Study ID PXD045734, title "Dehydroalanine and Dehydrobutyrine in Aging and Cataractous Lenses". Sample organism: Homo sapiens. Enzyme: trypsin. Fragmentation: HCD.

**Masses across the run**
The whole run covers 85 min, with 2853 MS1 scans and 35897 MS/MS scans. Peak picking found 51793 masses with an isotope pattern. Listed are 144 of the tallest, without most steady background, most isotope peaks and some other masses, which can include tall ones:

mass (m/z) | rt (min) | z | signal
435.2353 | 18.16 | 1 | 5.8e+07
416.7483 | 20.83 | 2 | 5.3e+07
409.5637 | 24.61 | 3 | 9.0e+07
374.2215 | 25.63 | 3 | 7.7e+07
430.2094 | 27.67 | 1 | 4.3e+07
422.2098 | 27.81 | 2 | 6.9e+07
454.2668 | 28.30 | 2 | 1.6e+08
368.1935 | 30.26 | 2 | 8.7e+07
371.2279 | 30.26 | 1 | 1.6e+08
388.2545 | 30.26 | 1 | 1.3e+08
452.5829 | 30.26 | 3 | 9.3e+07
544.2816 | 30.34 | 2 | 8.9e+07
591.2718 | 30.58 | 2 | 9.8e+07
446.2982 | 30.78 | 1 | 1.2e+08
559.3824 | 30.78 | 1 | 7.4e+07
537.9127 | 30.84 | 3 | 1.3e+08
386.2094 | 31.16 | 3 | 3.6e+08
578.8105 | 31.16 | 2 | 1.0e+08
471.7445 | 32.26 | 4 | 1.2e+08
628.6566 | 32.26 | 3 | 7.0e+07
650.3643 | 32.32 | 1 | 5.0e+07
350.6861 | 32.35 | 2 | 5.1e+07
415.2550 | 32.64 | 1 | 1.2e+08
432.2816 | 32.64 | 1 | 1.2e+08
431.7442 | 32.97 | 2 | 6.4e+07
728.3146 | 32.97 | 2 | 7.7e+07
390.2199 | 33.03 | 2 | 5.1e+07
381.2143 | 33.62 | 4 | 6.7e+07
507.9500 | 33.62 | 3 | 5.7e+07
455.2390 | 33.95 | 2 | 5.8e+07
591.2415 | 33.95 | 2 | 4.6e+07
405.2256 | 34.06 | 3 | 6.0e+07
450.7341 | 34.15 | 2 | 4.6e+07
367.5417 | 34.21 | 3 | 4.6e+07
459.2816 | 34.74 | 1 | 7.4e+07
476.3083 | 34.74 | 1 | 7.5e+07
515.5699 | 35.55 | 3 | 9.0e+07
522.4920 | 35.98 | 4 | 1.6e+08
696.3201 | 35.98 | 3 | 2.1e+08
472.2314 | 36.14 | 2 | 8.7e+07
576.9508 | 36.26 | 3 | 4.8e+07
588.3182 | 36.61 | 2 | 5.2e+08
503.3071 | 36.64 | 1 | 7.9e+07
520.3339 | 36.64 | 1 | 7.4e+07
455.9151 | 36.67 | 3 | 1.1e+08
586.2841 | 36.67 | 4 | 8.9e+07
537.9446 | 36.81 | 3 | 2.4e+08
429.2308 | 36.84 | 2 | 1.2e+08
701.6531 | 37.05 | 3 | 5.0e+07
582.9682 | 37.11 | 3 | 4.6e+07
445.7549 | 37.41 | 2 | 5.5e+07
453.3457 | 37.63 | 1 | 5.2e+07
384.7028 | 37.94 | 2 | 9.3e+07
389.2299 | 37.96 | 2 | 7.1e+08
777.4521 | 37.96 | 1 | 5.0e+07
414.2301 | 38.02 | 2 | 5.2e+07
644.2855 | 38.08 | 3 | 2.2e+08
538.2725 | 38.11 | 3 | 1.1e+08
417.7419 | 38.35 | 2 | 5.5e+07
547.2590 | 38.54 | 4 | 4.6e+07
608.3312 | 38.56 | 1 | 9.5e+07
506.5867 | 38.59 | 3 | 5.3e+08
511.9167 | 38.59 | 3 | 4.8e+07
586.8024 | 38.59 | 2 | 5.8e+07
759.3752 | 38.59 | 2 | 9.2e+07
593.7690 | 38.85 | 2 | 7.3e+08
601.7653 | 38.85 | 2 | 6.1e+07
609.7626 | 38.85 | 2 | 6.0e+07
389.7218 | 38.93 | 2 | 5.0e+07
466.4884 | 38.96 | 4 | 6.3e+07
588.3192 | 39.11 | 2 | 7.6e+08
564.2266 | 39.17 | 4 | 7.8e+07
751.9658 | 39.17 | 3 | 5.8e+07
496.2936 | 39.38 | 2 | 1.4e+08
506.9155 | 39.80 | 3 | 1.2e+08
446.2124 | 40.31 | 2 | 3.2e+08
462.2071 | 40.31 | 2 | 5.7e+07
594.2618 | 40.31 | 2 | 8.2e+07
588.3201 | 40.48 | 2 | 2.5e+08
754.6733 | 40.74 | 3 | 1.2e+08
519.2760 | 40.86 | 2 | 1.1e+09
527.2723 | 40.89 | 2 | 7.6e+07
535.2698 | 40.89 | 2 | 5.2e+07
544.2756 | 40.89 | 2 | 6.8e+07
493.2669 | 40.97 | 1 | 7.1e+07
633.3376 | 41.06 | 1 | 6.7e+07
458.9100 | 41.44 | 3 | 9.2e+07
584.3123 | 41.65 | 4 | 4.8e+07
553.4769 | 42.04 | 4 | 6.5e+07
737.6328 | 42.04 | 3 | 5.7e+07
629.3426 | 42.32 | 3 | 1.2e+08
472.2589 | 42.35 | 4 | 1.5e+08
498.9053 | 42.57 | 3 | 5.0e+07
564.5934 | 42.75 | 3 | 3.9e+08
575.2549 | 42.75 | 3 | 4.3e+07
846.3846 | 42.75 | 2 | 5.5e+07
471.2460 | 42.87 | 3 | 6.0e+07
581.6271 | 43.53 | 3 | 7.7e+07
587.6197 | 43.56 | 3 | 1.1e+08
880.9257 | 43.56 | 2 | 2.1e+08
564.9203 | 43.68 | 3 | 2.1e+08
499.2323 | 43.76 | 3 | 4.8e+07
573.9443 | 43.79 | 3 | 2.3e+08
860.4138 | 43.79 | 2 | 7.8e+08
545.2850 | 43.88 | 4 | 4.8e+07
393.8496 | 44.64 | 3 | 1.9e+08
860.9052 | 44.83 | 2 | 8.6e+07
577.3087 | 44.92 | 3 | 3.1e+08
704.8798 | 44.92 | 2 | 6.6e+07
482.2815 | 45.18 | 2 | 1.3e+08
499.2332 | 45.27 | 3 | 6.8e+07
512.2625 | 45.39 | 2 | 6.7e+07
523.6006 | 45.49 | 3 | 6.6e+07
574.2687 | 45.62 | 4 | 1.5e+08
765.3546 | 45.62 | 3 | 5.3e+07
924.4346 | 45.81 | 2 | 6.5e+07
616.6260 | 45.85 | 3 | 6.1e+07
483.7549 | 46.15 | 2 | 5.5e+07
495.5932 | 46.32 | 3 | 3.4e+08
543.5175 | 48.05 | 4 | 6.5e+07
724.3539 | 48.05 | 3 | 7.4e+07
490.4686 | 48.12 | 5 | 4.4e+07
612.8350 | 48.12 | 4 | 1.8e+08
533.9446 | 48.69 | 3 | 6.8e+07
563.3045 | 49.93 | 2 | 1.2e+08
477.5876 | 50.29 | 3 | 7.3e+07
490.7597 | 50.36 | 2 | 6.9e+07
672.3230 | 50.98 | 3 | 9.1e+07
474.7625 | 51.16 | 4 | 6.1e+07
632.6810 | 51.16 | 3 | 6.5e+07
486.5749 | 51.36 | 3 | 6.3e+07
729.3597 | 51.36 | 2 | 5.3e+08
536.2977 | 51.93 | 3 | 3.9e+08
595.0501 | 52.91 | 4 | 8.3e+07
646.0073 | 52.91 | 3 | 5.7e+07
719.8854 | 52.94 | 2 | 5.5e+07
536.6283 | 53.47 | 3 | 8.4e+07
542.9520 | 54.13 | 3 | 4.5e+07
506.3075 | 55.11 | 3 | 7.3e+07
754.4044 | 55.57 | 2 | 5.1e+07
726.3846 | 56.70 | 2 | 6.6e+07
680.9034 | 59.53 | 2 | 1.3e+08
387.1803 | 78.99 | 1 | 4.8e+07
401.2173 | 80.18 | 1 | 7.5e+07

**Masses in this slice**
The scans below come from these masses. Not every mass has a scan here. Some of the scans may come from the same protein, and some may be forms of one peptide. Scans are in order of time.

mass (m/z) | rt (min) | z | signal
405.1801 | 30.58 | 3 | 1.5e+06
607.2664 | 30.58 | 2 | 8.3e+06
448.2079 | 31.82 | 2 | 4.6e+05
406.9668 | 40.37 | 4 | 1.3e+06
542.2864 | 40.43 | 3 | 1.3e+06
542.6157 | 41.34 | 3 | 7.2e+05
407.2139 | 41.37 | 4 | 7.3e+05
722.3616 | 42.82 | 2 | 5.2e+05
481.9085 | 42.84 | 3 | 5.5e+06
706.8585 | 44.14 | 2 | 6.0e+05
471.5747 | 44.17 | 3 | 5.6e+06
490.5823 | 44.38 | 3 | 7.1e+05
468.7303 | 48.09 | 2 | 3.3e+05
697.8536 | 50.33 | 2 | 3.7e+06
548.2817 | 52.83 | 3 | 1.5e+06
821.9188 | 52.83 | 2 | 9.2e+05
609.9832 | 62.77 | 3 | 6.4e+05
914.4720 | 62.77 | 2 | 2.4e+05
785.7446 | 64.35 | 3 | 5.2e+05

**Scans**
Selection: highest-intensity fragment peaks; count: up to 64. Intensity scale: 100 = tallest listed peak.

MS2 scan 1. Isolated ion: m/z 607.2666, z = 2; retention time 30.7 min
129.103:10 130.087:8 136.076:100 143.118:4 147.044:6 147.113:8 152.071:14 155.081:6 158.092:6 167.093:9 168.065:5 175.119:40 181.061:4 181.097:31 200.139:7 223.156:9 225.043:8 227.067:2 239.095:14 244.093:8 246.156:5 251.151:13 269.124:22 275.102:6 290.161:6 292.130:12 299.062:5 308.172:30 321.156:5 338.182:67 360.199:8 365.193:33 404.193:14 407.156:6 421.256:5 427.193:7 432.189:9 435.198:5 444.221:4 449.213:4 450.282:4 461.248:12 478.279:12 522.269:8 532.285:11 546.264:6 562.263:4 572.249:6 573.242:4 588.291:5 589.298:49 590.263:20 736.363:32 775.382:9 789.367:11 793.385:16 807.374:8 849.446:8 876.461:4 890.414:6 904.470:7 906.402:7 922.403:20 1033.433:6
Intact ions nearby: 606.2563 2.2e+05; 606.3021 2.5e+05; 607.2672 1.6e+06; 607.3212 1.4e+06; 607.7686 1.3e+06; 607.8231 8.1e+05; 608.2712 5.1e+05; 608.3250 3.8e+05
Peak annotations:
y1 +R: 175.119
y2 +A: 246.156
y3 +N: 360.199
y4 +T: 461.248
y5 +A: 532.285
y6 +G: 589.298
y7 +W(diox): 807.374
y7 2+: 404.193
y8 +D: 922.403
b2 +YQ: 292.130
b3 +D: 407.156
y1-NH3: 158.092
y4-NH3: 444.221
y7-H2O: 789.367
y9-NH3: 1033.433
b2-NH3: 275.102
immonium Y: 136.076
Rank 1: YQDW(diox)GATNAR
Probability: 90%
Protein: Gamma-crystallin D (CRYGD, P07320)

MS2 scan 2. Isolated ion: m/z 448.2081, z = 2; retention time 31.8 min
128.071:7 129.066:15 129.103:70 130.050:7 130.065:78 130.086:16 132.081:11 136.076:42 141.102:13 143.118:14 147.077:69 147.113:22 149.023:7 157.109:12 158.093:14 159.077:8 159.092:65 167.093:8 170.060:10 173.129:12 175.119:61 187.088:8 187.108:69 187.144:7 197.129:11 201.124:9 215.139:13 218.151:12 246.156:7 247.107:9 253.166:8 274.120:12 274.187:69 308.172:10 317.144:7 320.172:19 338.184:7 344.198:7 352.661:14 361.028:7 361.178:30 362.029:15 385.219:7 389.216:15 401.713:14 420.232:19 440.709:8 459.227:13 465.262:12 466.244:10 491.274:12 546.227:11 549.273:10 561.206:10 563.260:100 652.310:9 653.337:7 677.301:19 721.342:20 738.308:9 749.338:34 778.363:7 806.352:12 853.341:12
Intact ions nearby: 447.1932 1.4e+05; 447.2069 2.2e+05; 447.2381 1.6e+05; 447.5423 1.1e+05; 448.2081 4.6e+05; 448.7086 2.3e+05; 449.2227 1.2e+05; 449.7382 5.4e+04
Peak annotations:
y2 +GA: 147.077
b2 +RY: 320.172
b4 +QD: 563.260
b5 +W: 749.338
b6 +G: 806.352
y2-H2O: 129.066
b4-NH3: 546.227
a3: 420.232
a5: 721.342
a6: 778.363
immonium Y: 136.076
immonium W: 159.092
Rank 1: RYQDWGA
Probability: 85%
Not ruled out: none of these [15%]
Protein: Gamma-crystallin D (CRYGD, P07320)

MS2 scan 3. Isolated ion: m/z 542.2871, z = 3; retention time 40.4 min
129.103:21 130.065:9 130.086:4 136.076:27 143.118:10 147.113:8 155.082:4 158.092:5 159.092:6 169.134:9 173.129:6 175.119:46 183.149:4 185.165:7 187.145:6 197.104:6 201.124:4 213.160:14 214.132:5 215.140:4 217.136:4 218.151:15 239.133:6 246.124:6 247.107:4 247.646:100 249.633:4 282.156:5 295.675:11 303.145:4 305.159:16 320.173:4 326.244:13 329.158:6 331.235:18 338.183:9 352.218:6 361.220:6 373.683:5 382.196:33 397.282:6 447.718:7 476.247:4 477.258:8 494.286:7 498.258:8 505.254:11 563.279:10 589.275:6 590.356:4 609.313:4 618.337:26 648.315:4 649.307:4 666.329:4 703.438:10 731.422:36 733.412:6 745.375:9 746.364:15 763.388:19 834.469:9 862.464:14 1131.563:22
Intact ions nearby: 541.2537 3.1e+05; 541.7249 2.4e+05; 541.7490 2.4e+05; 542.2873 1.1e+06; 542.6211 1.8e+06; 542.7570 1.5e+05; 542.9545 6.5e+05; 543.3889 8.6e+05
Peak annotations:
y1 +R: 175.119
y3 +YR: 494.286
y3 2+: 247.646
y4 +D: 609.313
y4 2+: 305.159
y5 +G: 666.329
y6 +P: 763.388
y6 2+: 382.196
y7 2+ +M: 447.718
b2 +GR: 214.132
b4 +QY: 505.254
b5 +L: 618.337
b6 +L: 731.422
b7 +M: 862.464
b10 +PGD: 1131.563
y1-NH3: 158.092
y3-NH3: 477.258
y3-NH3 2+: 239.133
y5-NH3: 649.307
y6-H2O: 745.375
y6-NH3: 746.364
y6-NH3 2+: 373.683
b2-NH3: 197.104
a7: 834.469
int PG: 155.082
int YR: 320.173
int PGDYR: 589.275
immonium Y: 136.076
Rank 1: GRQYLLMPGDYRR
Probability: 99%
Protein: Gamma-crystallin D (CRYGD, P07320)

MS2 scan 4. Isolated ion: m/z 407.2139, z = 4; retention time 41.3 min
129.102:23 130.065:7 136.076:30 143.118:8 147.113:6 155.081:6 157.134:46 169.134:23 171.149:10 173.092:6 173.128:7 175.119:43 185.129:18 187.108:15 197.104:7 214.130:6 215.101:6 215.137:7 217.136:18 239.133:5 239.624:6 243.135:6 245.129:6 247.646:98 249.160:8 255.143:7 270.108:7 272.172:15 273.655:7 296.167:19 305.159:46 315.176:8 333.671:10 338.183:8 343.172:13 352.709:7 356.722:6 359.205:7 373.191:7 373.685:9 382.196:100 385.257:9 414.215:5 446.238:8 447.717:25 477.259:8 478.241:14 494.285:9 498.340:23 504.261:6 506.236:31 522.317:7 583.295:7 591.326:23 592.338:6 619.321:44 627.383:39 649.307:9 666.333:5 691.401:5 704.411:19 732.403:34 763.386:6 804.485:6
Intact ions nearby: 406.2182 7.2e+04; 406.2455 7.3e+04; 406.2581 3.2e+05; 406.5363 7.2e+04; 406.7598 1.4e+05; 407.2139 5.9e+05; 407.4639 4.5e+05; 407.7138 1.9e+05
Relative to scan 3, the neutral mass is about 0.99 Da heavier. Shared peaks include scan 3's y1, y3, y3 2+, y4 2+, y5, y6, y6 2+ and y7 2+. Moved by the same mass: scan 3's b4 to 506.236, b5 to 619.321, b6 to 732.403.
Peak annotations:
y1 +R: 175.119
y3 +YR: 494.285
y3 2+: 247.646
y4 2+ +D: 305.159
y5 +G: 666.333
y5 2+: 333.671
y6 +P: 763.386
y6 2+: 382.196
y7 2+ +M: 447.717
y8 2+ +L: 504.261
b2 +GR: 214.130
b3 +Q(deam): 343.172
b4 +Y: 506.236
b5 +L: 619.321
b6 +L: 732.403
y3-NH3: 477.259
y3-NH3 2+: 239.133
y5-NH3: 649.307
y6-H2O 2+: 373.191
y6-NH3 2+: 373.685
b2-NH3: 197.104
a3: 315.176
a4: 478.241
a5: 591.326
a6: 704.411
int PG: 155.081
int PGD: 270.108
immonium Y: 136.076
Rank 1: GRQ(deam)YLLMPGDYRR
Probability: 99%
Protein: Gamma-crystallin D (CRYGD, P07320)

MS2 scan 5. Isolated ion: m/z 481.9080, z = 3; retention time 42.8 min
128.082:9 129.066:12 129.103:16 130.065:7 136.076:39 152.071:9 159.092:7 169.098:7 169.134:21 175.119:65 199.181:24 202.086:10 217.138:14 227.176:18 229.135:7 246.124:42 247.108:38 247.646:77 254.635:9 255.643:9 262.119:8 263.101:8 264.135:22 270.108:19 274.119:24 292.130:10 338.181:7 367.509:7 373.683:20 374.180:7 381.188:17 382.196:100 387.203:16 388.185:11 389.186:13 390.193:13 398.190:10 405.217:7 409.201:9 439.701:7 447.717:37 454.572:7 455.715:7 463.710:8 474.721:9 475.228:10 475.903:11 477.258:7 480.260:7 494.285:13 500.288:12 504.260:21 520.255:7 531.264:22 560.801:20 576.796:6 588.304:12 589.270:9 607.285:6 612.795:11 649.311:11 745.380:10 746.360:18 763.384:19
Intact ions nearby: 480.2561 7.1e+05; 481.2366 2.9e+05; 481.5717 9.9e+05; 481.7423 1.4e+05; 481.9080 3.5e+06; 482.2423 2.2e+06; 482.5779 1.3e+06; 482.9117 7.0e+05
Relative to scan 3, the neutral mass is about 181.14 Da lighter. The peaks in common include that scan's y1, y3, y3 2+, y6 and y6 2+.
Peak annotations:
y1 +R: 175.119
y3 +YR: 494.285
y3 2+: 247.646
y6 +PGD: 763.384
y6 2+: 382.196
y7 2+ +M(diox): 463.710
y8 2+ +L: 520.255
y9 2+ +L: 576.796
b2 +QY: 292.130
b3 +L: 405.217
y3-NH3: 477.258
y5-NH3: 649.311
y6-H2O: 745.380
y6-NH3: 746.360
y6-NH3 2+: 373.683
b2-H2O: 274.119
b3-H2O: 387.203
b3-NH3: 388.185
b4-H2O: 500.288
a2: 264.135
precursor-H2O 3+: 475.903
int LL-CO: 199.181
int LL: 227.176
int PGD: 270.108
int PGDYR: 589.270
immonium Y: 136.076
Rank 1: QYLLM(diox)PGDYRR
Probability: 90%
Protein: Gamma-crystallin D (CRYGD, P07320)

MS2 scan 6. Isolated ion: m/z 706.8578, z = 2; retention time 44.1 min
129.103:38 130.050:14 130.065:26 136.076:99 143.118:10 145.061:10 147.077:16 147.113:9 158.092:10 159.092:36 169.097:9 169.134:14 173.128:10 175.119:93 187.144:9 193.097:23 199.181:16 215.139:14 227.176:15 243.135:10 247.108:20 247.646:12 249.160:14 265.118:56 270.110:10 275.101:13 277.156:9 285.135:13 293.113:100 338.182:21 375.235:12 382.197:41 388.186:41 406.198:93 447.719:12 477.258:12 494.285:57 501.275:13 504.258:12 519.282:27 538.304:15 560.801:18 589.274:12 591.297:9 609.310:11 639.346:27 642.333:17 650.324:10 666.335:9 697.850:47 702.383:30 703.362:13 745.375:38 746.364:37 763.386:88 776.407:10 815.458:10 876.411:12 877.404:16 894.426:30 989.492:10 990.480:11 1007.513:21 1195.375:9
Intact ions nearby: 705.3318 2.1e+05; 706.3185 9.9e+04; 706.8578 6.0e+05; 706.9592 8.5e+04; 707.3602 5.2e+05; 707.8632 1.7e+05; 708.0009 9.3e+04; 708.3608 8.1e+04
Relative to scan 4, this peptide measures about 213.13 Da lighter. Recurring here: that scan's y1, y3, y5, y6, y6 2+, y7 2+ and y8 2+. Shifted by that mass: that scan's b4 to 293.113 (b2 here), b5 to 406.198 (b3 here), b6 to 519.282 (b4 here).
Peak annotations:
y1 +R: 175.119
y3 +YR: 494.285
y4 +D: 609.310
y5 +G: 666.335
y6 +P: 763.386
y6 2+: 382.197
y7 +M: 894.426
y7 2+: 447.719
y8 +L: 1007.513
y8 2+: 504.258
y9 2+ +L: 560.801
y10 2+ +Y: 642.333
b2 +Q(deam)Y: 293.113
b3 +L: 406.198
b4 +L: 519.282
b5 +M: 650.324
y1-NH3: 158.092
y3-NH3: 477.258
y4-H2O: 591.297
y6-H2O: 745.375
y6-NH3: 746.364
y7-H2O: 876.411
y7-NH3: 877.404
y8-H2O: 989.492
y8-NH3: 990.480
b2-H2O: 275.101
b3-H2O: 388.186
b4-H2O: 501.275
a2: 265.118
precursor-H2O 2+: 697.850
int LL-CO: 199.181
int LL: 227.176
int YL-CO: 249.160
int PGD: 270.110
int YL: 277.156
int PGDYR: 589.274
immonium Y: 136.076
Rank 1: Q(deam)YLLMPGDYRR
Probability: 98%
Protein: Gamma-crystallin D (CRYGD, P07320)

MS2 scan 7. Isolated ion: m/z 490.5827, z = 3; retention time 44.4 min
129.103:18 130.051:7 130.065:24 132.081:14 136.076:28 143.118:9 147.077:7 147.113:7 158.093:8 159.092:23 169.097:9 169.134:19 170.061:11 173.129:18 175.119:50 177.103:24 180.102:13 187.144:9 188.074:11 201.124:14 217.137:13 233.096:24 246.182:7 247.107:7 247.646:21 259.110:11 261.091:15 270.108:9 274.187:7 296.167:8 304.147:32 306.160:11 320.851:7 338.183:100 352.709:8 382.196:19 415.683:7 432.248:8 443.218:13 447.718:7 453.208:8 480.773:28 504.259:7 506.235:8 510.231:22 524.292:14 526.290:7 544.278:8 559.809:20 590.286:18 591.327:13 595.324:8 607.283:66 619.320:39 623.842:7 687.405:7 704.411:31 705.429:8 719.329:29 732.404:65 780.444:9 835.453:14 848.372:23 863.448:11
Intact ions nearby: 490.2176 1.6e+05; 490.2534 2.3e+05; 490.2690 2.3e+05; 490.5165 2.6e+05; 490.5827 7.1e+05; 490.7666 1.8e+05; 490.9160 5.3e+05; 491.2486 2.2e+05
Relative to scan 4, this peptide measures about 156.10 Da lighter. Shared peaks include that scan's b4, b5, b6 and y1. Moved by the same mass, divided by the ion's charge: that scan's y3 to 338.183 (y2 here), y5 to 510.231 (y4 here), y6 to 607.283 (y5 here), y6 2+ to 304.147 (y5 2+ here).
Peak annotations:
y1 +R: 175.119
y2 +Y: 338.183
y3 +D: 453.208
y4 +G: 510.231
y5 +P: 607.283
y5 2+: 304.147
b4: 506.235
b5 +L: 619.320
b6 +L: 732.404
b7 +M: 863.448
y1-NH3: 158.093
y4-NH3 2+: 247.107
a5: 591.327
a6: 704.411
a7: 835.453
int PGD: 270.108
immonium Y: 136.076
Rank 1: GRQ(deam)YLLMPGDYR
Probability: 95%
Protein: Gamma-crystallin D (CRYGD, P07320)

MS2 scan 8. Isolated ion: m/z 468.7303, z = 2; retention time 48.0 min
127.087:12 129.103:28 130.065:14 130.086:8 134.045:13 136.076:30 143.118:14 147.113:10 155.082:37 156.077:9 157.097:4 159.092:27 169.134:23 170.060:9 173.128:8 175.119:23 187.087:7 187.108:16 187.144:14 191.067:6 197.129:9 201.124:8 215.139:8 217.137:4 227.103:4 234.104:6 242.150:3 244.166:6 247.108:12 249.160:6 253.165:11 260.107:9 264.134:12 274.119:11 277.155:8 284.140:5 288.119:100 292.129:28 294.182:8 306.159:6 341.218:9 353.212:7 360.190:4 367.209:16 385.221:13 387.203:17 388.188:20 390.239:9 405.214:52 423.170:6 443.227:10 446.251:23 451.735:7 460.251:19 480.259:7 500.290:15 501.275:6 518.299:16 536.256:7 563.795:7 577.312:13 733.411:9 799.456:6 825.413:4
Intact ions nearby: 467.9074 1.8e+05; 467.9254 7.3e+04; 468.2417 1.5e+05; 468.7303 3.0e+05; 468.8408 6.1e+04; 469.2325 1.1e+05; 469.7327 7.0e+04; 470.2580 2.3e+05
Peak annotations:
y1 +D: 134.045
y2 +G: 191.067
y3 +P: 288.119
b2 +QY: 292.129
b3 +L: 405.214
b4 +L: 518.299
b2-H2O: 274.119
b3-H2O: 387.203
b3-NH3: 388.188
b4-H2O: 500.290
b4-NH3: 501.275
a2: 264.134
int YLL: 390.239
immonium Y: 136.076
Rank 1: QYLLMPGD
Probability: 99%
Protein: Gamma-crystallin D (CRYGD, P07320)

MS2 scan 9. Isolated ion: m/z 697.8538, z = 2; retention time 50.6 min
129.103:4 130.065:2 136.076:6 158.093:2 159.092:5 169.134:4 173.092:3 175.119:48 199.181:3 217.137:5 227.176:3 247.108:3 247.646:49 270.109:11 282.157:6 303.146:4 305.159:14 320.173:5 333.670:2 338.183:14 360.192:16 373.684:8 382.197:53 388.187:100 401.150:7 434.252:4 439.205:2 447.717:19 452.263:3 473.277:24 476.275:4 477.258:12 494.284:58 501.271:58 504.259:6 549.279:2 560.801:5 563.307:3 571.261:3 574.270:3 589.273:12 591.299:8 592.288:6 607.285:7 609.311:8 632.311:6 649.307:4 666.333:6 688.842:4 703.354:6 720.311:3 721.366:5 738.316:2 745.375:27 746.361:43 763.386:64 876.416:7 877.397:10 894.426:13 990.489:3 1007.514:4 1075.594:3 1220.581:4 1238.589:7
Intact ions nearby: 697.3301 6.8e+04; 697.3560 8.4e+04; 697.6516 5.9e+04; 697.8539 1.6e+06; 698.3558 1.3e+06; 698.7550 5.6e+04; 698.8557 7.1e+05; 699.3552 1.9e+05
Against scan 6, the neutral mass is about 18.01 Da lighter. Shared peaks include scan 6's y5, y6, y6 2+, y7, y7 2+, y8, y8 2+ and y9 2+. Moved by the same mass: scan 6's b3 to 388.187, b4 to 501.271, b5 to 632.311.
Peak annotations:
y1 +R: 175.119
y3 +YR: 494.284
y4 +D: 609.311
y5 +G: 666.333
y5 2+: 333.670
y6 +P: 763.386
y6 2+: 382.197
y7 +M: 894.426
y7 2+: 447.717
y8 +L: 1007.514
y8 2+: 504.259
y9 2+ +L: 560.801
b3 +(pyro)-QYL: 388.187
b4 +L: 501.271
b5 +M: 632.311
b10: 1220.581
y1-NH3: 158.093
y3-H2O: 476.275
y3-NH3: 477.258
y4-H2O: 591.299
y4-NH3: 592.288
y5-NH3: 649.307
y6-H2O: 745.375
y6-NH3: 746.361
y6-NH3 2+: 373.684
y7-H2O: 876.416
y7-NH3: 877.397
y7-NH3 2+: 439.205
y8-NH3: 990.489
a2: 247.108
a3: 360.192
a4: 473.277
precursor-H2O 2+: 688.842
int LL-CO: 199.181
int LL: 227.176
int PGD: 270.109
int YR: 320.173
int MPGD: 401.150
int PGDYR: 589.273
immonium Y: 136.076
Rank 1: (pyro)-QYLLMPGDYRR
Probability: 98%
Protein: Gamma-crystallin D (CRYGD, P07320)

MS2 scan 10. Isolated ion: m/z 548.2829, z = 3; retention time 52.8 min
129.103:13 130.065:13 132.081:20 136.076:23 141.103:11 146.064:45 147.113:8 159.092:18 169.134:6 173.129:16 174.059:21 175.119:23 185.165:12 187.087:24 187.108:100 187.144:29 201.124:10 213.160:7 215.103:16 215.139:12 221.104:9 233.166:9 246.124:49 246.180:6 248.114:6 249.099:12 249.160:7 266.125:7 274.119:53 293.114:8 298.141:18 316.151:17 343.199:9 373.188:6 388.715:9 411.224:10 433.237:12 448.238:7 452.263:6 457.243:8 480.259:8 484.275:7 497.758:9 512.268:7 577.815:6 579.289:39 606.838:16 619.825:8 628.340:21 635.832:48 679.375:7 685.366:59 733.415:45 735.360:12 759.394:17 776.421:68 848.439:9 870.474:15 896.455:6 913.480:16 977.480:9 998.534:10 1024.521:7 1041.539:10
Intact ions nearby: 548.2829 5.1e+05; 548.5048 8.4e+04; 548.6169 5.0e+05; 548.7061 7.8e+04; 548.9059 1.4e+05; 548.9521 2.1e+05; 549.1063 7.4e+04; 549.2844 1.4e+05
Peak annotations:
y1 +R: 175.119
y7 2+: 433.237
y8 2+ +E: 497.758
y9 2+ +Y: 579.289
y10 2+ +L: 635.832
y11 2+ +V: 685.366
y11 3+: 457.243
b2 +SW: 274.119
b3 +V: 373.188
y6-NH3: 735.360
y7-NH3: 848.439
y8-NH3: 977.480
a2: 246.124
immonium Y: 136.076
immonium W: 159.092
Rank 1: SWVLYELSNYRGR
Probability: 99%
Protein: Gamma-crystallin D (CRYGD, P07320)

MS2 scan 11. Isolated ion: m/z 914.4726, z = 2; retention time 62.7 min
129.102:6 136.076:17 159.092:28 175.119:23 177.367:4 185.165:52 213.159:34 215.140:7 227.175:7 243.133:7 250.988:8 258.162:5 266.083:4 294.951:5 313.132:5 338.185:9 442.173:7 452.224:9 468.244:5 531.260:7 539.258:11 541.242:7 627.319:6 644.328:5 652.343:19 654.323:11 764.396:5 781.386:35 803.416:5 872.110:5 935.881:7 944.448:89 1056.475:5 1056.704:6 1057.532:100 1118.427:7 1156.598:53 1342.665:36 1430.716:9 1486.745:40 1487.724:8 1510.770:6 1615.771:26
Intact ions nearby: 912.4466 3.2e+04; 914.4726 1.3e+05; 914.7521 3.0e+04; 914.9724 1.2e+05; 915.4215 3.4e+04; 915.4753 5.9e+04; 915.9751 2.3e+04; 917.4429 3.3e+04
Peak annotations:
y1 +R: 175.119
y2 +Y: 338.185
y3 +N: 452.224
y4 +S: 539.258
y5 +L: 652.343
y6 +E: 781.386
y7 +Y: 944.448
y8 +L: 1057.532
y9 +V: 1156.598
y10 +W: 1342.665
y12 +GS: 1486.745
y13 +E: 1615.771
b2 +VL: 213.159
b5-H2O: 468.244
b6-H2O: 654.323
a2: 185.165
int LE-CO: 215.140
int LE: 243.133
immonium Y: 136.076
immonium W: 159.092
Rank 1: VLEGSWVLYELSNYR
Probability: 99%
Protein: Gamma-crystallin D (CRYGD, P07320)

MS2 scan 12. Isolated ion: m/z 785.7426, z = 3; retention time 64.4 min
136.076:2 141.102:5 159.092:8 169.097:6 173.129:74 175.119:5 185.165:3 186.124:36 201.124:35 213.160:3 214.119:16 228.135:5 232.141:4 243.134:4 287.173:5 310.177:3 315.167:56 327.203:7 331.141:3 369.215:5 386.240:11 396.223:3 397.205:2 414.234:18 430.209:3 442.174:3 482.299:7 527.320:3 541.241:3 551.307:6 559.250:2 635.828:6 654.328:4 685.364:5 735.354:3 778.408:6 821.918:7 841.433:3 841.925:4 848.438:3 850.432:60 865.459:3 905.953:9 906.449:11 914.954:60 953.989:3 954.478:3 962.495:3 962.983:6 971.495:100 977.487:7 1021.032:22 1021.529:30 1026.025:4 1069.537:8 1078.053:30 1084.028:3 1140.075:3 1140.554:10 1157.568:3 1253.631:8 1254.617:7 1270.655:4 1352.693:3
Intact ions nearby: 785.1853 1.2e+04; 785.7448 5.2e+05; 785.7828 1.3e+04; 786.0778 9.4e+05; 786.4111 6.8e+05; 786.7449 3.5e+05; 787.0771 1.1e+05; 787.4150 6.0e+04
Compared with scan 10, the neutral mass is about 712.38 Da heavier. The peaks in common include scan 10's y1, y10 2+ and y11 2+.
Peak annotations:
y1 +R: 175.119
y2 +G: 232.141
y4 +YR: 551.307
y7 +LSN: 865.459
y9 +YE: 1157.568
y10 +L: 1270.655
y10 2+: 635.828
y11 2+ +V: 685.364
y12 2+ +W: 778.408
y13 2+ +S: 821.918
y14 2+ +G: 850.432
y15 2+ +E: 914.954
y16 2+ +L: 971.495
y17 2+ +V: 1021.032
y18 2+ +N: 1078.053
b2 +SL: 201.124
b3 +N: 315.167
b4 +V: 414.234
b5 +L: 527.320
y6-NH3: 735.354
y7-NH3: 848.438
y8-NH3: 977.487
y9-NH3: 1140.554
y10-NH3: 1253.631
y11-NH3: 1352.693
y14-H2O 2+: 841.433
y14-NH3 2+: 841.925
y15-H2O 2+: 905.953
y15-NH3 2+: 906.449
y16-H2O 2+: 962.495
y16-NH3 2+: 962.983
y18-NH3 2+: 1069.537
b4-H2O: 396.223
b4-NH3: 397.205
a2: 173.129
a3: 287.173
a4: 386.240
int VL-CO: 185.165
int NV-CO: 186.124
int VL: 213.160
int NV: 214.119
int LN: 228.135
int LE: 243.134
int LNV: 327.203
int GSW: 331.141
int GSWV: 430.209
immonium Y: 136.076
immonium W: 159.092
y17 2+ M+1: 1021.529
Rank 1: SLNVLEGSWVLYELSNYRGR
Probability: 99%
Protein: Gamma-crystallin D (CRYGD, P07320)

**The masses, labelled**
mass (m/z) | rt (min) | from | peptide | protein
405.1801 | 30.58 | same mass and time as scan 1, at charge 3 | YQDW(diox)GATNAR | CRYGD
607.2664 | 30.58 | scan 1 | YQDW(diox)GATNAR | CRYGD
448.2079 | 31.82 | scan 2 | RYQDWGA | CRYGD
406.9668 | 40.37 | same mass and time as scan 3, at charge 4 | GRQYLLMPGDYRR | CRYGD
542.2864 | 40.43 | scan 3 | GRQYLLMPGDYRR | CRYGD
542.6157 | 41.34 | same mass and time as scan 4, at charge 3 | GRQ(deam)YLLMPGDYRR | CRYGD
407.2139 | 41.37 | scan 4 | GRQ(deam)YLLMPGDYRR | CRYGD
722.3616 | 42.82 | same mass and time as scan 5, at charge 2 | QYLLM(diox)PGDYRR | CRYGD
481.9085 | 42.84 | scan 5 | QYLLM(diox)PGDYRR | CRYGD
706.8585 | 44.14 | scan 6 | Q(deam)YLLMPGDYRR | CRYGD
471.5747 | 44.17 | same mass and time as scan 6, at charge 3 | Q(deam)YLLMPGDYRR | CRYGD
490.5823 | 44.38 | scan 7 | GRQ(deam)YLLMPGDYR | CRYGD
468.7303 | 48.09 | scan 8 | QYLLMPGD | CRYGD
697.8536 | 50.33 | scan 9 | (pyro)-QYLLMPGDYRR | CRYGD
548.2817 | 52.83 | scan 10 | SWVLYELSNYRGR | CRYGD
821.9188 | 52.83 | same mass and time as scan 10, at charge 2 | SWVLYELSNYRGR | CRYGD
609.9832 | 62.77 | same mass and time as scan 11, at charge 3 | VLEGSWVLYELSNYR | CRYGD
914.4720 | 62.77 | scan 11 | VLEGSWVLYELSNYR | CRYGD
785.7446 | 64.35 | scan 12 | SLNVLEGSWVLYELSNYRGR | CRYGD

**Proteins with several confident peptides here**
- Scans 1, 2, 3, 4, 5, 6, 7, 8, 9, 10, 11 and 12: 9 peptides of Gamma-crystallin D (CRYGD, P07320). These scans cover residues 123-163 of its 174 residues.